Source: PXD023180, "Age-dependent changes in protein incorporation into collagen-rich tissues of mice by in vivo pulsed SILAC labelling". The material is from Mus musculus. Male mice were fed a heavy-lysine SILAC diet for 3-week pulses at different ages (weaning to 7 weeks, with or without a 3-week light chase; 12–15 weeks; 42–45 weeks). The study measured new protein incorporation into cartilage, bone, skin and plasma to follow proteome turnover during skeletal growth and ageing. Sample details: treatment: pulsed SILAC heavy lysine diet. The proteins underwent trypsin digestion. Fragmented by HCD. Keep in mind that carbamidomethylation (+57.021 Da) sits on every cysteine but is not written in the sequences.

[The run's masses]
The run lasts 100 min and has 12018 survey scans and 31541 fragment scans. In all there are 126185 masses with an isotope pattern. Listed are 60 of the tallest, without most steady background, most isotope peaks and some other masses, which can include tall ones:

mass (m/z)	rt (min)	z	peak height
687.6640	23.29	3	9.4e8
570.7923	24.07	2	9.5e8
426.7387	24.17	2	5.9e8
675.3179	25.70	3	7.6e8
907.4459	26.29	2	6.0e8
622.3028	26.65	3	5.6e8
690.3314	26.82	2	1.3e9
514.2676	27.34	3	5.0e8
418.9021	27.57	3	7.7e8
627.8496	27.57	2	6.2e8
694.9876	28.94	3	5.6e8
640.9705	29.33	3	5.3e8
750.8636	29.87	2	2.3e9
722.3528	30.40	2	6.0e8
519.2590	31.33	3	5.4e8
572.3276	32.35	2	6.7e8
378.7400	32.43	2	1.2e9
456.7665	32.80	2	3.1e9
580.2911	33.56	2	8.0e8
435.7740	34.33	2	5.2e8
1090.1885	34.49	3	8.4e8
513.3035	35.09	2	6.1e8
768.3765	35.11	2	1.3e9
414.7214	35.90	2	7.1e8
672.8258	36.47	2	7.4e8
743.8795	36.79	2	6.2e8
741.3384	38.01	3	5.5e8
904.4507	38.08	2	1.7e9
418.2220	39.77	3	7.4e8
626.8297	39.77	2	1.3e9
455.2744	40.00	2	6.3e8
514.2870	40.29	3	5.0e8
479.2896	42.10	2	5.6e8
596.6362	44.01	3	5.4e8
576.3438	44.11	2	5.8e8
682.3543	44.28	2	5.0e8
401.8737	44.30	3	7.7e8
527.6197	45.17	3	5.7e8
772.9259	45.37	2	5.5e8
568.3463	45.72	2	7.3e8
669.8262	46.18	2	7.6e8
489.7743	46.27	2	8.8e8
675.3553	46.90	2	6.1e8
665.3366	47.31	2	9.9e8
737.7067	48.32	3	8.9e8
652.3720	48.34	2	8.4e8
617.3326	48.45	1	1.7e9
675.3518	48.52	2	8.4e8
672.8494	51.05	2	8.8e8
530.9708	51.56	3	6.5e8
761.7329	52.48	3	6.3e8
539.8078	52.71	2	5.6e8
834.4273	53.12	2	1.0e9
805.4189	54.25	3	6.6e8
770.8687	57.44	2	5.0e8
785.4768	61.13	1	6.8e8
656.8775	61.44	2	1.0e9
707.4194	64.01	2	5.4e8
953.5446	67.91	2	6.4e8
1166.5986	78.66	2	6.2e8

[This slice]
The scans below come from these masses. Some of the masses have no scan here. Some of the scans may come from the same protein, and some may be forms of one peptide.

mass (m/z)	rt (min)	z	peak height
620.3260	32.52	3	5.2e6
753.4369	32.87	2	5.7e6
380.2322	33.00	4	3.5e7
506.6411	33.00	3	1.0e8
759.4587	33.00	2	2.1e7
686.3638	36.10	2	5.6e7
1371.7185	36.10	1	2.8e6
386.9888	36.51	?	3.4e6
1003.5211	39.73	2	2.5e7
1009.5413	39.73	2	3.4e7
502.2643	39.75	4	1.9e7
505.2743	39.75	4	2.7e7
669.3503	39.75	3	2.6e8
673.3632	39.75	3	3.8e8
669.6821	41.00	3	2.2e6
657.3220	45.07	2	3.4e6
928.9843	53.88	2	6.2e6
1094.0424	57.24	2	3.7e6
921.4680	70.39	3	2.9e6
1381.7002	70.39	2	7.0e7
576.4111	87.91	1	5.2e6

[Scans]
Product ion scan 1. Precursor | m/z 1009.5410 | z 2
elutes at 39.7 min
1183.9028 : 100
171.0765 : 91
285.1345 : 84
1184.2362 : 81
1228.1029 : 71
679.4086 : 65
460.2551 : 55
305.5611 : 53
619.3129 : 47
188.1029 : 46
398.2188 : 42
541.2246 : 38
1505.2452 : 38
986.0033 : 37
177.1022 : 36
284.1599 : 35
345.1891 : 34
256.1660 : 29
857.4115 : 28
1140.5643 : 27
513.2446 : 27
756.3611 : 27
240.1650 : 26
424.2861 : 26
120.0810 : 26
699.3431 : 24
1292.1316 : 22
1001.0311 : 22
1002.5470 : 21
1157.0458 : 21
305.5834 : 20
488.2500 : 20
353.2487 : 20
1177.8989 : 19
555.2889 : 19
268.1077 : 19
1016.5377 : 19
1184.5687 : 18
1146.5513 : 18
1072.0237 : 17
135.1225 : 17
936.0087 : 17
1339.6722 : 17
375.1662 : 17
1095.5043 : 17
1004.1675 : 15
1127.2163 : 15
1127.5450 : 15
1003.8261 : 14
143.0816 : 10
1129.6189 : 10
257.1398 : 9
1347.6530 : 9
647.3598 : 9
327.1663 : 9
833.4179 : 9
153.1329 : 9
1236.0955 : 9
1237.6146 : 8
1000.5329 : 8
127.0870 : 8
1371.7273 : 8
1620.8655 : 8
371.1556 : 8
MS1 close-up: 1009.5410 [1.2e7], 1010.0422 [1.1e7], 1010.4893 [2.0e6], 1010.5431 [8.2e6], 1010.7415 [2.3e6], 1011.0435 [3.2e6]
Call: FHLDK(+6)NQLSSYPSAALSK(+6) (prob. 0.99)
Protein: Chondroadherin (Chad, O55226)
Annotation:
1183.9028 : 100 <unassigned>
171.0765 : 91 <unassigned>
285.1345 : 84 <b2>
1184.2362 : 81 <unassigned>
1228.1029 : 71 <unassigned>
679.4086 : 65 <y7>
460.2551 : 55 <unassigned>
305.5611 : 53 <unassigned>
619.3129 : 47 <unassigned>
188.1029 : 46 <unassigned>
398.2188 : 42 <b3>
541.2246 : 38 <unassigned>
1505.2452 : 38 <unassigned>
986.0033 : 37 <unassigned>
177.1022 : 36 <unassigned>
284.1599 : 35 <unassigned>
345.1891 : 34 <unassigned>
256.1660 : 29 <int(AAL)>
857.4115 : 28 <unassigned>
1140.5643 : 27 <unassigned>
513.2446 : 27 <b4>
756.3611 : 27 <unassigned>
240.1650 : 26 <y2>
424.2861 : 26 <y4>
120.0810 : 26 <imm F>
699.3431 : 24 <unassigned>
1292.1316 : 22 <unassigned>
1001.0311 : 22 <prec-17^2>
1002.5470 : 21 <b8>
1157.0458 : 21 <unassigned>
305.5834 : 20 <unassigned>
488.2500 : 20 <unassigned>
353.2487 : 20 <y3>
1177.8989 : 19 <unassigned>
555.2889 : 19 <unassigned>
268.1077 : 19 <unassigned>
1016.5377 : 19 <y10>
1184.5687 : 18 <unassigned>
1146.5513 : 18 <unassigned>
1072.0237 : 17 <unassigned>
135.1225 : 17 <y1-18>
936.0087 : 17 <y17^2>
1339.6722 : 17 <b11>
375.1662 : 17 <unassigned>
1095.5043 : 17 <unassigned>
1004.1675 : 15 <unassigned>
1127.2163 : 15 <unassigned>
1127.5450 : 15 <unassigned>
1003.8261 : 14 <unassigned>
143.0816 : 10 <unassigned>
1129.6189 : 10 <y11>
257.1398 : 9 <a2>
1347.6530 : 9 <unassigned>
647.3598 : 9 <b5>
327.1663 : 9 <int(PSAA)>
833.4179 : 9 <b15^2>
153.1329 : 9 <y1>
1236.0955 : 9 <unassigned>
1237.6146 : 8 <unassigned>
1000.5329 : 8 <prec-18^2>
127.0870 : 8 <unassigned>
1371.7273 : 8 <y13>
1620.8655 : 8 <y15>
371.1556 : 8 <unassigned>

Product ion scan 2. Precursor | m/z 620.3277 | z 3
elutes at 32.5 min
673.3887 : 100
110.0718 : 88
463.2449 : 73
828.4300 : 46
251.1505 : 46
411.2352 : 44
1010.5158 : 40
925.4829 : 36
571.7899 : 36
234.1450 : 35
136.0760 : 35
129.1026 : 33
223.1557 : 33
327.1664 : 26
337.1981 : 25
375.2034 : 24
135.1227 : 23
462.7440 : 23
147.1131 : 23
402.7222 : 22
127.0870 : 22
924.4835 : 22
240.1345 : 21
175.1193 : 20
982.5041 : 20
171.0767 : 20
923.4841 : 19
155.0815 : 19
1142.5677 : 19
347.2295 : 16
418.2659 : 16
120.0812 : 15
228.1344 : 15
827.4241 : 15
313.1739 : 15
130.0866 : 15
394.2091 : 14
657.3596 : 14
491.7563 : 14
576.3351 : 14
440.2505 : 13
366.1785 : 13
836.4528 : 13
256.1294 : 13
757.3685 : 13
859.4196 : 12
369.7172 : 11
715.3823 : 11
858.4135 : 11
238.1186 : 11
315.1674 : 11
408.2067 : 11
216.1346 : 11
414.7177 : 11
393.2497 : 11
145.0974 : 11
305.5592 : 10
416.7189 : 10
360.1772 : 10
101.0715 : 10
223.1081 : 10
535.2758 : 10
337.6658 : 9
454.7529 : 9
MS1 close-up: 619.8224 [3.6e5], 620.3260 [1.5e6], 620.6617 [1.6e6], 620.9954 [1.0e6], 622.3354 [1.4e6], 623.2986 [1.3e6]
Call: HLDKNQLSSYPSAALSK (prob. 0.99)
Protein: Chondroadherin (Chad, O55226)
Annotation:
673.3887 : 100 <y7>
110.0718 : 88 <imm H>
463.2449 : 73 <unassigned>
828.4300 : 46 <unassigned>
251.1505 : 46 <b2>
411.2352 : 44 <unassigned>
1010.5158 : 40 <y10>
925.4829 : 36 <unassigned>
571.7899 : 36 <unassigned>
234.1450 : 35 <y2>
136.0760 : 35 <imm Y>
129.1026 : 33 <y1-18>
223.1557 : 33 <a2>
327.1664 : 26 <int(PSAA)>
337.1981 : 25 <y7^2>
375.2034 : 24 <unassigned>
135.1227 : 23 <unassigned>
462.7440 : 23 <unassigned>
147.1131 : 23 <y1>
402.7222 : 22 <unassigned>
127.0870 : 22 <unassigned>
924.4835 : 22 <y9+i>
240.1345 : 21 <unassigned>
175.1193 : 20 <unassigned>
982.5041 : 20 <unassigned>
171.0767 : 20 <unassigned>
923.4841 : 19 <y9>
155.0815 : 19 <unassigned>
1142.5677 : 19 <unassigned>
347.2295 : 16 <y3>
418.2659 : 16 <y4>
120.0812 : 15 <unassigned>
228.1344 : 15 <unassigned>
827.4241 : 15 <unassigned>
313.1739 : 15 <unassigned>
130.0866 : 15 <y1-17>
394.2091 : 14 <unassigned>
657.3596 : 14 <unassigned>
491.7563 : 14 <unassigned>
576.3351 : 14 <y6>
440.2505 : 13 <int(PSAAL)>
366.1785 : 13 <b3>
836.4528 : 13 <y8>
256.1294 : 13 <int(PSA)>
757.3685 : 13 <unassigned>
859.4196 : 12 <unassigned>
369.7172 : 11 <unassigned>
715.3823 : 11 <unassigned>
858.4135 : 11 <unassigned>
238.1186 : 11 <int(PSA-18)>
315.1674 : 11 <unassigned>
408.2067 : 11 <unassigned>
216.1346 : 11 <y2-18>
414.7177 : 11 <unassigned>
393.2497 : 11 <unassigned>
145.0974 : 11 <unassigned>
305.5592 : 10 <unassigned>
416.7189 : 10 <b7-17^2>
360.1772 : 10 <b6-17^2>
101.0715 : 10 <imm Q>
223.1081 : 10 <unassigned>
535.2758 : 10 <unassigned>
337.6658 : 9 <unassigned>
454.7529 : 9 <unassigned>

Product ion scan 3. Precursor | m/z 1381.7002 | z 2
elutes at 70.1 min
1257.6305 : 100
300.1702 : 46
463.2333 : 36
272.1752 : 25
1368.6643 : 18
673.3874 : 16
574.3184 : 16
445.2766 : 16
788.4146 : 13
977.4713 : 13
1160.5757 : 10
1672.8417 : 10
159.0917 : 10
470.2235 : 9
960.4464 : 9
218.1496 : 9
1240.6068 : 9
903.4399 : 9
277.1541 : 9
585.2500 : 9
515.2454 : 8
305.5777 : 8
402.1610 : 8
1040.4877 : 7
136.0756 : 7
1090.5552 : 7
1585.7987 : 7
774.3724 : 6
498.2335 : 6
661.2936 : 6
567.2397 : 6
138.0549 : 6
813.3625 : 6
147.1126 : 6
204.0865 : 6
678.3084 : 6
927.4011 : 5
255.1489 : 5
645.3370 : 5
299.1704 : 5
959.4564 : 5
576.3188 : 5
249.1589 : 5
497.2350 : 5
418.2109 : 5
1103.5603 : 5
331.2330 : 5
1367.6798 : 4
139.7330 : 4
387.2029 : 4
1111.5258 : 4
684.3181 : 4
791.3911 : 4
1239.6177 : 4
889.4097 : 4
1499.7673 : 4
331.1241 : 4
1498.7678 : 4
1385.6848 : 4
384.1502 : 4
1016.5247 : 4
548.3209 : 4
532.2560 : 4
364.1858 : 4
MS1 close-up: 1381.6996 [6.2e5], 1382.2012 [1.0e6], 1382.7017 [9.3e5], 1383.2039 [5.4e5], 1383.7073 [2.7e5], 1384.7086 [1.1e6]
Call: WLYLSENALSSLQPGSLDDVENLAK (prob. 0.99)
Protein: Chondroadherin (Chad, O55226)
Annotation:
1257.6305 : 100 <y12>
300.1702 : 46 <b2>
463.2333 : 36 <b3>
272.1752 : 25 <a2>
1368.6643 : 18 <y13-17>
673.3874 : 16 <y6>
574.3184 : 16 <y5>
445.2766 : 16 <y4>
788.4146 : 13 <y7>
977.4713 : 13 <b8>
1160.5757 : 10 <y11>
1672.8417 : 10 <y16>
159.0917 : 10 <imm W>
470.2235 : 9 <int(PGSLD)>
960.4464 : 9 <b8-17>
218.1496 : 9 <y2>
1240.6068 : 9 <y12-17>
903.4399 : 9 <y8>
277.1541 : 9 <int(LY)>
585.2500 : 9 <int(PGSLDD)>
515.2454 : 8 <unassigned>
305.5777 : 8 <unassigned>
402.1610 : 8 <int(SENA)>
1040.4877 : 7 <unassigned>
136.0756 : 7 <imm Y>
1090.5552 : 7 <b9>
1585.7987 : 7 <y15>
774.3724 : 6 <unassigned>
498.2335 : 6 <unassigned>
661.2936 : 6 <unassigned>
567.2397 : 6 <unassigned>
138.0549 : 6 <unassigned>
813.3625 : 6 <unassigned>
147.1126 : 6 <y1>
204.0865 : 6 <unassigned>
678.3084 : 6 <unassigned>
927.4011 : 5 <unassigned>
255.1489 : 5 <unassigned>
645.3370 : 5 <b5-18>
299.1704 : 5 <int(NAL)>
959.4564 : 5 <b8-18>
576.3188 : 5 <b4>
249.1589 : 5 <int(LY-28)>
497.2350 : 5 <unassigned>
418.2109 : 5 <unassigned>
1103.5603 : 5 <y10>
331.2330 : 5 <y3>
1367.6798 : 4 <y13-18>
139.7330 : 4 <unassigned>
387.2029 : 4 <unassigned>
1111.5258 : 4 <unassigned>
684.3181 : 4 <unassigned>
791.3911 : 4 <unassigned>
1239.6177 : 4 <y12-18>
889.4097 : 4 <b7-17>
1499.7673 : 4 <y14+i>
331.1241 : 4 <int(SEN)>
1498.7678 : 4 <y14>
1385.6848 : 4 <y13>
384.1502 : 4 <unassigned>
1016.5247 : 4 <y9>
548.3209 : 4 <a4>
532.2560 : 4 <unassigned>
364.1858 : 4 <int(YLS)>

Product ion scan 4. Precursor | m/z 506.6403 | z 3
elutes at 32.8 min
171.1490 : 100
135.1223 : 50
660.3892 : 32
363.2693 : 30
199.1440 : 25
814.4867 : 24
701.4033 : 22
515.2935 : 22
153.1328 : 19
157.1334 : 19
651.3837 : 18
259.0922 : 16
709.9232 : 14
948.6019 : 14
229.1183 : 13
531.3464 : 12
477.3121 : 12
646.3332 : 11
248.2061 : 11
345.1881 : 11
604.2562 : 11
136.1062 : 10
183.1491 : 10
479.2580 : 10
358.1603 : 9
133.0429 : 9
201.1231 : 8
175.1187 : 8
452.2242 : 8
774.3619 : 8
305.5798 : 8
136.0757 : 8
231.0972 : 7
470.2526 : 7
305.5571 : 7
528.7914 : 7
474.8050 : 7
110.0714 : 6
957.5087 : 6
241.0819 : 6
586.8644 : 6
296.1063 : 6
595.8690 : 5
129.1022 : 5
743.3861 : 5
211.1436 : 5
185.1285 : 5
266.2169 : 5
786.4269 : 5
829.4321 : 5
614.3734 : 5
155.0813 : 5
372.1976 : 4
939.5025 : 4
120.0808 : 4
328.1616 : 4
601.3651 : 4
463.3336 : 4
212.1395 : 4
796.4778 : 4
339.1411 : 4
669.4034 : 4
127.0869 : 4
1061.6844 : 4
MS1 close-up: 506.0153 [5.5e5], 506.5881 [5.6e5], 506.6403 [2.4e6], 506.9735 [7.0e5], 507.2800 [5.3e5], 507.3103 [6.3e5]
Call: VVEELK(+6)LSHNPLK(+6) (prob. 0.99)
Protein: Chondroadherin (Chad, O55226)
Annotation:
171.1490 : 100 <a2>
135.1223 : 50 <y1-18>
660.3892 : 32 <y11^2>
363.2693 : 30 <y3>
199.1440 : 25 <b2>
814.4867 : 24 <y7>
701.4033 : 22 <y6>
515.2935 : 22 <unassigned>
153.1328 : 19 <y1>
157.1334 : 19 <unassigned>
651.3837 : 18 <y11-18^2>
259.0922 : 16 <int(EE)>
709.9232 : 14 <y12^2>
948.6019 : 14 <y8>
229.1183 : 13 <int(VE)>
531.3464 : 12 <y9^2>
477.3121 : 12 <y4>
646.3332 : 11 <unassigned>
248.2061 : 11 <y2-18>
345.1881 : 11 <unassigned>
604.2562 : 11 <unassigned>
136.1062 : 10 <y1-17>
183.1491 : 10 <int(PL-28)>
479.2580 : 10 <unassigned>
358.1603 : 9 <int(VEE)>
133.0429 : 9 <unassigned>
201.1231 : 8 <int(LS)>
175.1187 : 8 <unassigned>
452.2242 : 8 <int(LSHN)>
774.3619 : 8 <unassigned>
305.5798 : 8 <unassigned>
136.0757 : 8 <unassigned>
231.0972 : 7 <int(EE-28)>
470.2526 : 7 <unassigned>
305.5571 : 7 <unassigned>
528.7914 : 7 <unassigned>
474.8050 : 7 <y8^2>
110.0714 : 6 <imm H>
957.5087 : 6 <unassigned>
241.0819 : 6 <int(EE-18)>
586.8644 : 6 <y10-18^2>
296.1063 : 6 <unassigned>
595.8690 : 5 <y10^2>
129.1022 : 5 <unassigned>
743.3861 : 5 <unassigned>
211.1436 : 5 <int(PL)>
185.1285 : 5 <unassigned>
266.2169 : 5 <y2>
786.4269 : 5 <unassigned>
829.4321 : 5 <unassigned>
614.3734 : 5 <y5>
155.0813 : 5 <unassigned>
372.1976 : 4 <unassigned>
939.5025 : 4 <unassigned>
120.0808 : 4 <unassigned>
328.1616 : 4 <unassigned>
601.3651 : 4 <unassigned>
463.3336 : 4 <unassigned>
212.1395 : 4 <unassigned>
796.4778 : 4 <y7-18>
339.1411 : 4 <int(SHN)>
669.4034 : 4 <unassigned>
127.0869 : 4 <unassigned>
1061.6844 : 4 <y9>

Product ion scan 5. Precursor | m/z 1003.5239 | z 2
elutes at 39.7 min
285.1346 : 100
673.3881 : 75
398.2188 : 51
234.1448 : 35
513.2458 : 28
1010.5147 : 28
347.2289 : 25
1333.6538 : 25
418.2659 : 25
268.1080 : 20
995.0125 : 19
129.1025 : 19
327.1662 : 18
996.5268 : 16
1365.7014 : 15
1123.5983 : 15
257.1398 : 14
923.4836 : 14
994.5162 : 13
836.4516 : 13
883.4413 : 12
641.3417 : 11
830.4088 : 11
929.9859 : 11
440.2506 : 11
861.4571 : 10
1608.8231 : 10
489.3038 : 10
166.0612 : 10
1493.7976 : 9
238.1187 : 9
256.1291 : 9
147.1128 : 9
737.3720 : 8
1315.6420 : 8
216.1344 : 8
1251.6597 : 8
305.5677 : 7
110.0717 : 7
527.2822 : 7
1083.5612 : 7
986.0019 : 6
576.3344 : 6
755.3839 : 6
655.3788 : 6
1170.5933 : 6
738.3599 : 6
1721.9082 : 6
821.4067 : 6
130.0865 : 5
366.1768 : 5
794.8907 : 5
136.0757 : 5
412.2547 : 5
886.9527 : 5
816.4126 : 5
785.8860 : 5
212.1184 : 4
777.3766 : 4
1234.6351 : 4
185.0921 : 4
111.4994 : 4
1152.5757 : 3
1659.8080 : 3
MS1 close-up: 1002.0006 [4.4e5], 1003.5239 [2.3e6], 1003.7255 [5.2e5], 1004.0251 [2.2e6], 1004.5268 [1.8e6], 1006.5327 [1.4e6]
Relative to scan 1, this peptide measures about 12.03 Da lighter. Shared peaks include scan 1's b2, b3 and b4. Shifted by that mass, divided by the ion's charge: that scan's y15 to 1608.8231, y17^2 to 929.9859.
Call: FHLDKNQLSSYPSAALSK (prob. 0.99)
Protein: Chondroadherin (Chad, O55226)
Annotation:
285.1346 : 100 <b2>
673.3881 : 75 <y7>
398.2188 : 51 <b3>
234.1448 : 35 <y2>
513.2458 : 28 <b4>
1010.5147 : 28 <y10>
347.2289 : 25 <y3>
1333.6538 : 25 <b11>
418.2659 : 25 <y4>
268.1080 : 20 <unassigned>
995.0125 : 19 <prec-17^2>
129.1025 : 19 <y1-18>
327.1662 : 18 <int(PSAA)>
996.5268 : 16 <b8>
1365.7014 : 15 <y13>
1123.5983 : 15 <y11>
257.1398 : 14 <a2>
923.4836 : 14 <y9>
994.5162 : 13 <prec-18^2>
836.4516 : 13 <y8>
883.4413 : 12 <b7>
641.3417 : 11 <b5>
830.4088 : 11 <b15^2>
929.9859 : 11 <y17^2>
440.2506 : 11 <int(PSAAL)>
861.4571 : 10 <y16^2>
1608.8231 : 10 <y15>
489.3038 : 10 <y5>
166.0612 : 10 <unassigned>
1493.7976 : 9 <y14>
238.1187 : 9 <int(PSA-18)>
256.1291 : 9 <int(PSA)>
147.1128 : 9 <y1>
737.3720 : 8 <b6-18>
1315.6420 : 8 <b11-18>
216.1344 : 8 <y2-18>
1251.6597 : 8 <y12>
305.5677 : 7 <unassigned>
110.0717 : 7 <imm H>
527.2822 : 7 <int(PSAALS)>
1083.5612 : 7 <b9>
986.0019 : 6 <unassigned>
576.3344 : 6 <y6>
755.3839 : 6 <b6>
655.3788 : 6 <y7-18>
1170.5933 : 6 <b10>
738.3599 : 6 <b6-17>
1721.9082 : 6 <y16>
821.4067 : 6 <b15-18^2>
130.0865 : 5 <y1-17>
366.1768 : 5 <int(HLD)>
794.8907 : 5 <b14^2>
136.0757 : 5 <imm Y>
412.2547 : 5 <unassigned>
886.9527 : 5 <b16^2>
816.4126 : 5 <unassigned>
785.8860 : 5 <b14-18^2>
212.1184 : 4 <unassigned>
777.3766 : 4 <unassigned>
1234.6351 : 4 <y12-17>
185.0921 : 4 <int(PS)>
111.4994 : 4 <unassigned>
1152.5757 : 3 <b10-18>
1659.8080 : 3 <b15>

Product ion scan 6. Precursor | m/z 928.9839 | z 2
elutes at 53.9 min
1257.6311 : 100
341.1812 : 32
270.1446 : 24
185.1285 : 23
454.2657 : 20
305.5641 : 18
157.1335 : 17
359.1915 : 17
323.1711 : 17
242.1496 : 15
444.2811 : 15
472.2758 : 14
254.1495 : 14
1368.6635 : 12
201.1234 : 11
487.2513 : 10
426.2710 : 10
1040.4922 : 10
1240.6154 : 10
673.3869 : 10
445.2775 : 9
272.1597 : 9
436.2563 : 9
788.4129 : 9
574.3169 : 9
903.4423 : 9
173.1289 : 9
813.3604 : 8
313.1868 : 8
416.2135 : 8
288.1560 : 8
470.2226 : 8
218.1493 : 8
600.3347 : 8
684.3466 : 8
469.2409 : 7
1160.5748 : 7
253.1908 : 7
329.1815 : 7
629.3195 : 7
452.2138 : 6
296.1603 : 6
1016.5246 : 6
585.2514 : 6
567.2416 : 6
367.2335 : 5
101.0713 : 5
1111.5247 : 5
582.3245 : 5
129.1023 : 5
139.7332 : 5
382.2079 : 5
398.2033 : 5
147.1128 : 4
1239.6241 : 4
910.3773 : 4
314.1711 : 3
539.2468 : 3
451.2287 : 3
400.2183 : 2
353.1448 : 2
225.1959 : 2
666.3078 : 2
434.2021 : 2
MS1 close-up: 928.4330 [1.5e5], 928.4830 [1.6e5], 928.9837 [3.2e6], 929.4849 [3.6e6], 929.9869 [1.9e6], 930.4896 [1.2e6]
Relative to scan 3, the neutral mass is about 905.43 Da lighter. Recurring here: scan 3's y4, y5, y6, y7, y8, y9, y11 and y12. Moved by the same mass: that scan's b9 to 185.1285 (b2 here).
Call: ALSSLQPGSLDDVENLAK (prob. 0.99)
Protein: Chondroadherin (Chad, O55226)
Annotation:
1257.6311 : 100 <y12>
341.1812 : 32 <b4-18>
270.1446 : 24 <int(LSS-18)>
185.1285 : 23 <b2>
454.2657 : 20 <b5-18>
305.5641 : 18 <unassigned>
157.1335 : 17 <a2>
359.1915 : 17 <b4>
323.1711 : 17 <unassigned>
242.1496 : 15 <int(LQ)>
444.2811 : 15 <a5>
472.2758 : 14 <b5>
254.1495 : 14 <b3-18>
1368.6635 : 12 <y13-17>
201.1234 : 11 <y2-17>
487.2513 : 10 <unassigned>
426.2710 : 10 <unassigned>
1040.4922 : 10 <unassigned>
1240.6154 : 10 <unassigned>
673.3869 : 10 <y6>
445.2775 : 9 <y4>
272.1597 : 9 <b3>
436.2563 : 9 <unassigned>
788.4129 : 9 <y7>
574.3169 : 9 <y5>
903.4423 : 9 <y8>
173.1289 : 9 <unassigned>
813.3604 : 8 <unassigned>
313.1868 : 8 <unassigned>
416.2135 : 8 <int(SSLQ)>
288.1560 : 8 <int(LSS)>
470.2226 : 8 <int(PGSLD)>
218.1493 : 8 <y2>
600.3347 : 8 <b6>
684.3466 : 8 <y13-18^2>
469.2409 : 7 <unassigned>
1160.5748 : 7 <y11>
253.1908 : 7 <unassigned>
329.1815 : 7 <int(SLQ)>
629.3195 : 7 <y12^2>
452.2138 : 6 <unassigned>
296.1603 : 6 <unassigned>
1016.5246 : 6 <y9>
585.2514 : 6 <int(PGSLDD)>
567.2416 : 6 <unassigned>
367.2335 : 5 <unassigned>
101.0713 : 5 <imm Q>
1111.5247 : 5 <unassigned>
582.3245 : 5 <b6-18>
129.1023 : 5 <y1-18>
139.7332 : 5 <unassigned>
382.2079 : 5 <unassigned>
398.2033 : 5 <unassigned>
147.1128 : 4 <y1>
1239.6241 : 4 <y12-18>
910.3773 : 4 <unassigned>
314.1711 : 3 <unassigned>
539.2468 : 3 <unassigned>
451.2287 : 3 <unassigned>
400.2183 : 2 <unassigned>
353.1448 : 2 <unassigned>
225.1959 : 2 <unassigned>
666.3078 : 2 <unassigned>
434.2021 : 2 <unassigned>

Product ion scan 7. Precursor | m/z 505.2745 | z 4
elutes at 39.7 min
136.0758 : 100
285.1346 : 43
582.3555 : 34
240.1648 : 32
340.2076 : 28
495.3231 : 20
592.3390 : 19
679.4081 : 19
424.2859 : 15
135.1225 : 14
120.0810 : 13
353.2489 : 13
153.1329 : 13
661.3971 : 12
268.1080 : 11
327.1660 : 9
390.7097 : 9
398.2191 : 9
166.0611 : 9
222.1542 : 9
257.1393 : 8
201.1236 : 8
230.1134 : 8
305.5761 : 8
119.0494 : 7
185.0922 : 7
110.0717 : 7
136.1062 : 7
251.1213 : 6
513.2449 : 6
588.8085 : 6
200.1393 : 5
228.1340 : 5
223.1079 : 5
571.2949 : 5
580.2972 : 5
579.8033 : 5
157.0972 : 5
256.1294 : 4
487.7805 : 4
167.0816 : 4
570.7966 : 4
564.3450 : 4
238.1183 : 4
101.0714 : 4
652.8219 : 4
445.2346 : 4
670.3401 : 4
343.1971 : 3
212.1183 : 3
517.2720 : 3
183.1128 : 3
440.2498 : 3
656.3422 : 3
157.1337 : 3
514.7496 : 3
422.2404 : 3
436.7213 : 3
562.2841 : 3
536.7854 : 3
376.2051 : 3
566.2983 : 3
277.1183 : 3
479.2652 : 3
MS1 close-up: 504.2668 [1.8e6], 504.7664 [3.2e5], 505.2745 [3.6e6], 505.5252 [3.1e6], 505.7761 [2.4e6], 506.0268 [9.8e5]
The same neutral mass as scan 1, at another charge and at about the same time. Shared peaks include scan 1's b2, b3, b4, y1, y2, y3, y4 and y7.
Call: FHLDK(+6)NQLSSYPSAALSK(+6) (prob. 0.99)
Protein: Chondroadherin (Chad, O55226)
Annotation:
136.0758 : 100 <imm Y>
285.1346 : 43 <b2>
582.3555 : 34 <y6>
240.1648 : 32 <y2>
340.2076 : 28 <y7^2>
495.3231 : 20 <y5>
592.3390 : 19 <unassigned>
679.4081 : 19 <y7>
424.2859 : 15 <y4>
135.1225 : 14 <y1-18>
120.0810 : 13 <imm F>
353.2489 : 13 <y3>
153.1329 : 13 <y1>
661.3971 : 12 <y7-18>
268.1080 : 11 <unassigned>
327.1660 : 9 <int(PSAA)>
390.7097 : 9 <unassigned>
398.2191 : 9 <b3>
166.0611 : 9 <unassigned>
222.1542 : 9 <y2-18>
257.1393 : 8 <a2>
201.1236 : 8 <int(LS)>
230.1134 : 8 <int(SAA)>
305.5761 : 8 <unassigned>
119.0494 : 7 <unassigned>
185.0922 : 7 <int(PS)>
110.0717 : 7 <imm H>
136.1062 : 7 <y1-17>
251.1213 : 6 <unassigned>
513.2449 : 6 <b4>
588.8085 : 6 <b10^2>
200.1393 : 5 <unassigned>
228.1340 : 5 <unassigned>
223.1079 : 5 <unassigned>
571.2949 : 5 <unassigned>
580.2972 : 5 <b10-17^2>
579.8033 : 5 <b10-18^2>
157.0972 : 5 <int(PS-28)>
256.1294 : 4 <int(PSA)>
487.7805 : 4 <unassigned>
167.0816 : 4 <int(PS-18)>
570.7966 : 4 <unassigned>
564.3450 : 4 <y6-18>
238.1183 : 4 <int(PSA-18)>
101.0714 : 4 <imm Q>
652.8219 : 4 <unassigned>
445.2346 : 4 <b7^2>
670.3401 : 4 <b11^2>
343.1971 : 3 <int(SAAL)>
212.1183 : 3 <unassigned>
517.2720 : 3 <unassigned>
183.1128 : 3 <int(LS-18)>
440.2498 : 3 <int(PSAAL)>
656.3422 : 3 <unassigned>
157.1337 : 3 <unassigned>
514.7496 : 3 <unassigned>
422.2404 : 3 <unassigned>
436.7213 : 3 <b7-17^2>
562.2841 : 3 <unassigned>
536.7854 : 3 <unassigned>
376.2051 : 3 <unassigned>
566.2983 : 3 <unassigned>
277.1183 : 3 <unassigned>
479.2652 : 3 <unassigned>

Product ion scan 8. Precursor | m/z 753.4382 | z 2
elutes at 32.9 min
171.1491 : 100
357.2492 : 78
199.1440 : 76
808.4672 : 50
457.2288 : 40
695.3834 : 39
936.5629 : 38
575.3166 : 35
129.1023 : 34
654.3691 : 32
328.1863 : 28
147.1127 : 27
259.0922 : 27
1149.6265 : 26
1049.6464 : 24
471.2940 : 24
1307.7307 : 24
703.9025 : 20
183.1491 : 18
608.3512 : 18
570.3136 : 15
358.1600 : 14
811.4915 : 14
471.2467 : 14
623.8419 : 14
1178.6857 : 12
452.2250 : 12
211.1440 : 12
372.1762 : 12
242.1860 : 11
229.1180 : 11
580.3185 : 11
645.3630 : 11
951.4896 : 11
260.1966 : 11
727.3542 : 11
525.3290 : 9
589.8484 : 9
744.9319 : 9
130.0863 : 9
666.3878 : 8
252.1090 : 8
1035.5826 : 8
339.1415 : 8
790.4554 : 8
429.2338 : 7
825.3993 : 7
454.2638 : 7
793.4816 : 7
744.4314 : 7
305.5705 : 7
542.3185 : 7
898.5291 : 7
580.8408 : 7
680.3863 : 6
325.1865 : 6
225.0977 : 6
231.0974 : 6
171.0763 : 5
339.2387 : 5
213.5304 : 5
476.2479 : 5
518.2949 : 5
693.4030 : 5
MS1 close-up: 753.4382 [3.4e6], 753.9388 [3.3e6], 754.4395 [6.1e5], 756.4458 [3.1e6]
Compared with scan 4, this peptide measures about 12.04 Da lighter. Shared peaks include scan 4's b2. Moved by the same mass, divided by the ion's charge: scan 4's y8 to 936.5629, y9 to 1049.6464, y9^2 to 525.3290, y10^2 to 589.8484, y11^2 to 654.3691.
Call: VVEELKLSHNPLK (prob. 0.99)
Protein: Chondroadherin (Chad, O55226)
Annotation:
171.1491 : 100 <a2>
357.2492 : 78 <y3>
199.1440 : 76 <b2>
808.4672 : 50 <y7>
457.2288 : 40 <b4>
695.3834 : 39 <y6>
936.5629 : 38 <y8>
575.3166 : 35 <b10^2>
129.1023 : 34 <y1-18>
654.3691 : 32 <y11^2>
328.1863 : 28 <b3>
147.1127 : 27 <y1>
259.0922 : 27 <int(EE)>
1149.6265 : 26 <b10>
1049.6464 : 24 <y9>
471.2940 : 24 <y4>
1307.7307 : 24 <y11>
703.9025 : 20 <y12^2>
183.1491 : 18 <int(PL-28)>
608.3512 : 18 <y5>
570.3136 : 15 <b5>
358.1600 : 14 <int(VEE)>
811.4915 : 14 <b7>
471.2467 : 14 <int(VEEL)>
623.8419 : 14 <b11^2>
1178.6857 : 12 <y10>
452.2250 : 12 <int(LSHN)>
211.1440 : 12 <int(PL)>
372.1762 : 12 <int(EEL)>
242.1860 : 11 <y2-18>
229.1180 : 11 <int(VE)>
580.3185 : 11 <unassigned>
645.3630 : 11 <y11-18^2>
951.4896 : 11 <unassigned>
260.1966 : 11 <y2>
727.3542 : 11 <unassigned>
525.3290 : 9 <y9^2>
589.8484 : 9 <y10^2>
744.9319 : 9 <prec-18^2+i>
130.0863 : 9 <y1-17>
666.3878 : 8 <unassigned>
252.1090 : 8 <int(HN)>
1035.5826 : 8 <b9>
339.1415 : 8 <int(SHN)>
790.4554 : 8 <y7-18>
429.2338 : 7 <a4>
825.3993 : 7 <unassigned>
454.2638 : 7 <y4-17>
793.4816 : 7 <b7-18>
744.4314 : 7 <prec-18^2>
305.5705 : 7 <unassigned>
542.3185 : 7 <a5>
898.5291 : 7 <b8>
580.8408 : 7 <y10-18^2>
680.3863 : 6 <b12^2>
325.1865 : 6 <int(NPL)>
225.0977 : 6 <int(SH)>
231.0974 : 6 <int(EE-28)>
171.0763 : 5 <unassigned>
339.2387 : 5 <y3-18>
213.5304 : 5 <unassigned>
476.2479 : 5 <unassigned>
518.2949 : 5 <b9^2>
693.4030 : 5 <unassigned>

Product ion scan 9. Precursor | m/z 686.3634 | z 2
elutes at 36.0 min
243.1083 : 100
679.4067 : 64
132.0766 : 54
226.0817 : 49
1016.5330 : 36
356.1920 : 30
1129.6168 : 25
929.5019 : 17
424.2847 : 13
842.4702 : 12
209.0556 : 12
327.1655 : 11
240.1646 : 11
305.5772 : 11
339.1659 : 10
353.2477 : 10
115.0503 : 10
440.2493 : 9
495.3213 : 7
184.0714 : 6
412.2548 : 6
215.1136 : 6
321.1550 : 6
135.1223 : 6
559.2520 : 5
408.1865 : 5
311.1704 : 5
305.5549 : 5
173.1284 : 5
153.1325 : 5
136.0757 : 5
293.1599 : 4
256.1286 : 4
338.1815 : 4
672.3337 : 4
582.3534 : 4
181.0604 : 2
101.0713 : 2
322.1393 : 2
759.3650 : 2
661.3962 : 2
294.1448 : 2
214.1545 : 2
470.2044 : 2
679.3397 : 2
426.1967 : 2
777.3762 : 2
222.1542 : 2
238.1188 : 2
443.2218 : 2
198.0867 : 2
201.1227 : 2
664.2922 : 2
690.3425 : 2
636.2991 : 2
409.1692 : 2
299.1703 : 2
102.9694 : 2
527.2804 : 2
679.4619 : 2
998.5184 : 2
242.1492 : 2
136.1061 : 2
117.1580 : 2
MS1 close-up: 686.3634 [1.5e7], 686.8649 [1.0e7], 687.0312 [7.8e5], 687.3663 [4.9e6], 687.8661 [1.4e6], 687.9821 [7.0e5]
Compared with scan 1, the neutral mass is about 646.36 Da lighter. Shared peaks include that scan's y1, y2, y3, y4, y7, y10 and y11. Shifted by that mass: that scan's b8 to 356.1920 (b3 here).
Call: NQLSSYPSAALSK(+6) (prob. 0.99)
Protein: Chondroadherin (Chad, O55226)
Annotation:
243.1083 : 100 <b2>
679.4067 : 64 <y7>
132.0766 : 54 <unassigned>
226.0817 : 49 <b2-17>
1016.5330 : 36 <y10>
356.1920 : 30 <b3>
1129.6168 : 25 <y11>
929.5019 : 17 <y9>
424.2847 : 13 <y4>
842.4702 : 12 <y8>
209.0556 : 12 <unassigned>
327.1655 : 11 <int(PSAA)>
240.1646 : 11 <y2>
305.5772 : 11 <unassigned>
339.1659 : 10 <b3-17>
353.2477 : 10 <y3>
115.0503 : 10 <unassigned>
440.2493 : 9 <int(PSAAL)>
495.3213 : 7 <y5>
184.0714 : 6 <unassigned>
412.2548 : 6 <unassigned>
215.1136 : 6 <a2>
321.1550 : 6 <unassigned>
135.1223 : 6 <y1-18>
559.2520 : 5 <unassigned>
408.1865 : 5 <unassigned>
311.1704 : 5 <unassigned>
305.5549 : 5 <unassigned>
173.1284 : 5 <int(LS-28)>
153.1325 : 5 <y1>
136.0757 : 5 <imm Y>
293.1599 : 4 <unassigned>
256.1286 : 4 <int(PSA)>
338.1815 : 4 <b3-18>
672.3337 : 4 <unassigned>
582.3534 : 4 <y6>
181.0604 : 2 <unassigned>
101.0713 : 2 <imm Q>
322.1393 : 2 <unassigned>
759.3650 : 2 <unassigned>
661.3962 : 2 <y7-18>
294.1448 : 2 <unassigned>
214.1545 : 2 <int(QL-28)>
470.2044 : 2 <unassigned>
679.3397 : 2 <unassigned>
426.1967 : 2 <b4-17>
777.3762 : 2 <unassigned>
222.1542 : 2 <y2-18>
238.1188 : 2 <int(PSA-18)>
443.2218 : 2 <b4>
198.0867 : 2 <unassigned>
201.1227 : 2 <int(LS)>
664.2922 : 2 <unassigned>
690.3425 : 2 <unassigned>
636.2991 : 2 <unassigned>
409.1692 : 2 <unassigned>
299.1703 : 2 <unassigned>
102.9694 : 2 <unassigned>
527.2804 : 2 <int(PSAALS)>
679.4619 : 2 <unassigned>
998.5184 : 2 <y10-18>
242.1492 : 2 <int(QL)>
136.1061 : 2 <y1-17>
117.1580 : 2 <unassigned>

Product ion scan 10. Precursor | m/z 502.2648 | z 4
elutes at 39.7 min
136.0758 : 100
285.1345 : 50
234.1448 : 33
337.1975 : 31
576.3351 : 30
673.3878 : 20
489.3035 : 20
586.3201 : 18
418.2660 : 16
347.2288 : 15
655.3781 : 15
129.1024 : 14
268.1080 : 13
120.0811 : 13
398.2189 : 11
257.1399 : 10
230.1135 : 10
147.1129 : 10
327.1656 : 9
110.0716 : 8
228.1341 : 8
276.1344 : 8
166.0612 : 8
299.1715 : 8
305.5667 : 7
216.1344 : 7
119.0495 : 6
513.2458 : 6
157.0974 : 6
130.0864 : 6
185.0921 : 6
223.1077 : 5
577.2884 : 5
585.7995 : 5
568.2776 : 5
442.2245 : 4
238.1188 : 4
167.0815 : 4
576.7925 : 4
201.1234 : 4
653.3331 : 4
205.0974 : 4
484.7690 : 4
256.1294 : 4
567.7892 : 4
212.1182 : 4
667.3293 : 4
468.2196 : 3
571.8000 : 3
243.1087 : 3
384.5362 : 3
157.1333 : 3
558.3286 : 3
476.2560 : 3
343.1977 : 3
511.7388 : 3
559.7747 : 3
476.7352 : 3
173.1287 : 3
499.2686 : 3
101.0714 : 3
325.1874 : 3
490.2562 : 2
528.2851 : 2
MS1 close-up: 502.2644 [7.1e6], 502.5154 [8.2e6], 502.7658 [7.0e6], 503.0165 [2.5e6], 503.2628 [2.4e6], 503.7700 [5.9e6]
Same neutral mass as scan 5, in a different charge state and at about the same time. The peaks in common include that scan's b4, y1, y2, y3, y4, y5, y6 and y7.
Call: FHLDKNQLSSYPSAALSK (prob. 0.99)
Protein: Chondroadherin (Chad, O55226)
Annotation:
136.0758 : 100 <imm Y>
285.1345 : 50 <b2>
234.1448 : 33 <y2>
337.1975 : 31 <y7^2>
576.3351 : 30 <y6>
673.3878 : 20 <y7>
489.3035 : 20 <y5>
586.3201 : 18 <unassigned>
418.2660 : 16 <y4>
347.2288 : 15 <y3>
655.3781 : 15 <y7-18>
129.1024 : 14 <y1-18>
268.1080 : 13 <unassigned>
120.0811 : 13 <imm F>
398.2189 : 11 <b3>
257.1399 : 10 <a2>
230.1135 : 10 <int(SAA)>
147.1129 : 10 <y1>
327.1656 : 9 <int(PSAA)>
110.0716 : 8 <imm H>
228.1341 : 8 <unassigned>
276.1344 : 8 <unassigned>
166.0612 : 8 <unassigned>
299.1715 : 8 <unassigned>
305.5667 : 7 <unassigned>
216.1344 : 7 <y2-18>
119.0495 : 6 <unassigned>
513.2458 : 6 <b4>
157.0974 : 6 <int(PS-28)>
130.0864 : 6 <y1-17>
185.0921 : 6 <int(PS)>
223.1077 : 5 <unassigned>
577.2884 : 5 <b10-17^2>
585.7995 : 5 <b10^2>
568.2776 : 5 <unassigned>
442.2245 : 4 <b7^2>
238.1188 : 4 <int(PSA-18)>
167.0815 : 4 <int(PS-18)>
576.7925 : 4 <b10-18^2>
201.1234 : 4 <y4-17^2>
653.3331 : 4 <unassigned>
205.0974 : 4 <unassigned>
484.7690 : 4 <unassigned>
256.1294 : 4 <int(PSA)>
567.7892 : 4 <unassigned>
212.1182 : 4 <unassigned>
667.3293 : 4 <b11^2>
468.2196 : 3 <unassigned>
571.8000 : 3 <unassigned>
243.1087 : 3 <int(NQ)>
384.5362 : 3 <unassigned>
157.1333 : 3 <unassigned>
558.3286 : 3 <y6-18>
476.2560 : 3 <unassigned>
343.1977 : 3 <int(SAAL)>
511.7388 : 3 <unassigned>
559.7747 : 3 <unassigned>
476.7352 : 3 <unassigned>
173.1287 : 3 <unassigned>
499.2686 : 3 <unassigned>
101.0714 : 3 <imm Q>
325.1874 : 3 <unassigned>
490.2562 : 2 <b8-17^2>
528.2851 : 2 <unassigned>

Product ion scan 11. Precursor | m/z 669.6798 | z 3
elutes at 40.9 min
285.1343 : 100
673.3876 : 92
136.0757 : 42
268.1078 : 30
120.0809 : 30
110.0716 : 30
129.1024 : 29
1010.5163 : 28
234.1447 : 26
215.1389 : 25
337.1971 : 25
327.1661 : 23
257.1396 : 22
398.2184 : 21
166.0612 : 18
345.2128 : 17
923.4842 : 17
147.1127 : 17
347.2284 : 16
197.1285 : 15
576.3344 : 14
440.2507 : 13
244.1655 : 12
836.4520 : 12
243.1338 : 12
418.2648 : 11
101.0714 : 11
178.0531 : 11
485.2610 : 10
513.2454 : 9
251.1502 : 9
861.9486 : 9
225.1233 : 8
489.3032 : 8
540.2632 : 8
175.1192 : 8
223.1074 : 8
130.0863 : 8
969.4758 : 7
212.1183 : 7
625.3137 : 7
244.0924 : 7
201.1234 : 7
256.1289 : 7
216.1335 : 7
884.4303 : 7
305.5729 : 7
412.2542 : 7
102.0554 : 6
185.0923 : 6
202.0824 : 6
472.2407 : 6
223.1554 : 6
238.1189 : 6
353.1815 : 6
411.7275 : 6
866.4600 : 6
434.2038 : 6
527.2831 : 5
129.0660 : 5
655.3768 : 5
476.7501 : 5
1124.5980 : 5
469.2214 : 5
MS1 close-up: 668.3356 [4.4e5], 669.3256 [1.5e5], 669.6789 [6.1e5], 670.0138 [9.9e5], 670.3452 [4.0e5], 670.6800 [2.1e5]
Relative to scan 5, this peptide measures about 0.98 Da heavier. The peaks in common include that scan's y3, y4, y5, y6, y7, y8, y9 and y10. Moved by the same mass, divided by the ion's charge: that scan's b7 to 884.4303, y16^2 to 861.9486.
Call: FHLDKN(deam)QLSSYPSAALSK (prob. 0.55) or FHLDKNQ(deam)LSSYPSAALSK (prob. 0.40)
The fragments leave the site open.
Protein: Chondroadherin (Chad, O55226)
Annotation (best match):
285.1343 : 100 <b2>
673.3876 : 92 <y7>
136.0757 : 42 <imm Y>
268.1078 : 30 <unassigned>
120.0809 : 30 <imm F>
110.0716 : 30 <imm H>
129.1024 : 29 <y1-18>
1010.5163 : 28 <y10>
234.1447 : 26 <y2>
215.1389 : 25 <unassigned>
337.1971 : 25 <y7^2>
327.1661 : 23 <int(PSAA)>
257.1396 : 22 <a2>
398.2184 : 21 <b3>
166.0612 : 18 <unassigned>
345.2128 : 17 <unassigned>
923.4842 : 17 <y9>
147.1127 : 17 <y1>
347.2284 : 16 <y3>
197.1285 : 15 <unassigned>
576.3344 : 14 <y6>
440.2507 : 13 <int(PSAAL)>
244.1655 : 12 <unassigned>
836.4520 : 12 <y8>
243.1338 : 12 <unassigned>
418.2648 : 11 <y4>
101.0714 : 11 <imm Q>
178.0531 : 11 <unassigned>
485.2610 : 10 <unassigned>
513.2454 : 9 <b4>
251.1502 : 9 <int(HL)>
861.9486 : 9 <y16^2>
225.1233 : 8 <unassigned>
489.3032 : 8 <y5>
540.2632 : 8 <unassigned>
175.1192 : 8 <unassigned>
223.1074 : 8 <unassigned>
130.0863 : 8 <y1-17>
969.4758 : 7 <unassigned>
212.1183 : 7 <unassigned>
625.3137 : 7 <unassigned>
244.0924 : 7 <int(N(deam)Q)>
201.1234 : 7 <y4-17^2>
256.1289 : 7 <int(PSA)>
216.1335 : 7 <y2-18>
884.4303 : 7 <b7>
305.5729 : 7 <unassigned>
412.2542 : 7 <unassigned>
102.0554 : 6 <unassigned>
185.0923 : 6 <int(PS)>
202.0824 : 6 <unassigned>
472.2407 : 6 <int(LDKN(deam))>
223.1554 : 6 <int(HL-28)>
238.1189 : 6 <int(PSA-18)>
353.1815 : 6 <unassigned>
411.7275 : 6 <unassigned>
866.4600 : 6 <unassigned>
434.2038 : 6 <b7-17^2>
527.2831 : 5 <int(PSAALS)>
129.0660 : 5 <unassigned>
655.3768 : 5 <y7-18>
476.7501 : 5 <unassigned>
1124.5980 : 5 <unassigned>
469.2214 : 5 <unassigned>

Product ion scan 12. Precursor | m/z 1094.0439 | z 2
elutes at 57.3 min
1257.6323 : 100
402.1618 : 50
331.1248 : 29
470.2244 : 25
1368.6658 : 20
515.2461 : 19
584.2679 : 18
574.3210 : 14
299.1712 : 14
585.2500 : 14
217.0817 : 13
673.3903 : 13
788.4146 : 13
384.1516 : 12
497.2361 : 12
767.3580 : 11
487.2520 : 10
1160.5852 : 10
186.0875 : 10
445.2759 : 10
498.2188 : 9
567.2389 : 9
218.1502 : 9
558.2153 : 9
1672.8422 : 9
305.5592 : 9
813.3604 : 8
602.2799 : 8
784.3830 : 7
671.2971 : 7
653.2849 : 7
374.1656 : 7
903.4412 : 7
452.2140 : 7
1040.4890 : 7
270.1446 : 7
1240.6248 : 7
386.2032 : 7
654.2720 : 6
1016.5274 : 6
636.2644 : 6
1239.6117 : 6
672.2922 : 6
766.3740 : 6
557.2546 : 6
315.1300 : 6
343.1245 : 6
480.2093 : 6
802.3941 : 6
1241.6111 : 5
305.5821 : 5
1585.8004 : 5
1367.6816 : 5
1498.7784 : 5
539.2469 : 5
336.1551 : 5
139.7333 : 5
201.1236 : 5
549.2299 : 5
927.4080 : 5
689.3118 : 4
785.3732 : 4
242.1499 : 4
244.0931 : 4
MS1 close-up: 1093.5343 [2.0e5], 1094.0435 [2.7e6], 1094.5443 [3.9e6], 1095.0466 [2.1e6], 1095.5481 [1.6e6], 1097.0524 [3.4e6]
Against scan 6, the neutral mass is about 330.12 Da heavier. Recurring here: scan 6's y4, y5, y6, y7, y8, y9, y11 and y12. Moved by the same mass: scan 6's b2 to 515.2461 (b5 here), b3 to 602.2799 (b6 here), b4 to 689.3118 (b7 here), b5 to 802.3941 (b8 here).
Call: SENALSSLQPGSLDDVENLAK (prob. 0.99)
Protein: Chondroadherin (Chad, O55226)
Annotation:
1257.6323 : 100 <y12>
402.1618 : 50 <b4>
331.1248 : 29 <b3>
470.2244 : 25 <int(PGSLD)>
1368.6658 : 20 <y13-17>
515.2461 : 19 <b5>
584.2679 : 18 <b6-18>
574.3210 : 14 <y5>
299.1712 : 14 <int(NAL)>
585.2500 : 14 <b6-17>
217.0817 : 13 <b2>
673.3903 : 13 <y6>
788.4146 : 13 <y7>
384.1516 : 12 <b4-18>
497.2361 : 12 <b5-18>
767.3580 : 11 <unassigned>
487.2520 : 10 <a5>
1160.5852 : 10 <y11>
186.0875 : 10 <int(NA)>
445.2759 : 10 <y4>
498.2188 : 9 <b5-17>
567.2389 : 9 <unassigned>
218.1502 : 9 <y2>
558.2153 : 9 <unassigned>
1672.8422 : 9 <y16>
305.5592 : 9 <unassigned>
813.3604 : 8 <unassigned>
602.2799 : 8 <b6>
784.3830 : 7 <b8-18>
671.2971 : 7 <b7-18>
653.2849 : 7 <unassigned>
374.1656 : 7 <a4>
903.4412 : 7 <y8>
452.2140 : 7 <unassigned>
1040.4890 : 7 <unassigned>
270.1446 : 7 <unassigned>
1240.6248 : 7 <y12-18+i>
386.2032 : 7 <int(NALS)>
654.2720 : 6 <unassigned>
1016.5274 : 6 <y9>
636.2644 : 6 <unassigned>
1239.6117 : 6 <y12-18>
672.2922 : 6 <b7-18+i>
766.3740 : 6 <unassigned>
557.2546 : 6 <unassigned>
315.1300 : 6 <int(ENA)>
343.1245 : 6 <unassigned>
480.2093 : 6 <unassigned>
802.3941 : 6 <b8>
1241.6111 : 5 <y12-18+2i>
305.5821 : 5 <unassigned>
1585.8004 : 5 <y15>
1367.6816 : 5 <y13-18>
1498.7784 : 5 <y14>
539.2469 : 5 <unassigned>
336.1551 : 5 <unassigned>
139.7333 : 5 <unassigned>
201.1236 : 5 <y2-17>
549.2299 : 5 <unassigned>
927.4080 : 5 <unassigned>
689.3118 : 4 <b7>
785.3732 : 4 <b8-17>
242.1499 : 4 <int(LQ)>
244.0931 : 4 <int(EN)>

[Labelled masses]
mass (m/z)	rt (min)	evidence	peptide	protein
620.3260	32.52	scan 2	HLDKNQLSSYPSAALSK	Chad
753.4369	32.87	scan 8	VVEELKLSHNPLK	Chad
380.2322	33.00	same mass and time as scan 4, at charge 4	VVEELK(+6)LSHNPLK(+6)	Chad
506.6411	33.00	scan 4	VVEELK(+6)LSHNPLK(+6)	Chad
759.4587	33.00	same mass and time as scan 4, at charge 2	VVEELK(+6)LSHNPLK(+6)	Chad
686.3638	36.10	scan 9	NQLSSYPSAALSK(+6)	Chad
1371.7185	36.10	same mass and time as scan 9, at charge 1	NQLSSYPSAALSK(+6)	Chad
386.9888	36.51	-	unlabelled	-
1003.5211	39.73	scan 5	FHLDKNQLSSYPSAALSK	Chad
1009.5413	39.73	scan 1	FHLDK(+6)NQLSSYPSAALSK(+6)	Chad
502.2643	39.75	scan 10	FHLDKNQLSSYPSAALSK	Chad
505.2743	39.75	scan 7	FHLDK(+6)NQLSSYPSAALSK(+6)	Chad
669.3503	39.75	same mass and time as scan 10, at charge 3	FHLDKNQLSSYPSAALSK	Chad
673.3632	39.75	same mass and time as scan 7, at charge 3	FHLDK(+6)NQLSSYPSAALSK(+6)	Chad
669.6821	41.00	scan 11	FHLDKN(deam)QLSSYPSAALSK (site uncertain)	Chad
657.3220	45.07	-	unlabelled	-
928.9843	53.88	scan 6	ALSSLQPGSLDDVENLAK	Chad
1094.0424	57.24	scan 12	SENALSSLQPGSLDDVENLAK	Chad
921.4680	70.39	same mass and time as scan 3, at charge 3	WLYLSENALSSLQPGSLDDVENLAK	Chad
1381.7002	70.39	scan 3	WLYLSENALSSLQPGSLDDVENLAK	Chad
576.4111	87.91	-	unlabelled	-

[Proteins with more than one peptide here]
- Scans 1, 2, 3, 4, 5, 6, 7, 8, 9, 10, 11 and 12: 7 peptides of Chondroadherin (Chad, O55226). These scans cover residues 174-216 and 219-231 of its 358 residues.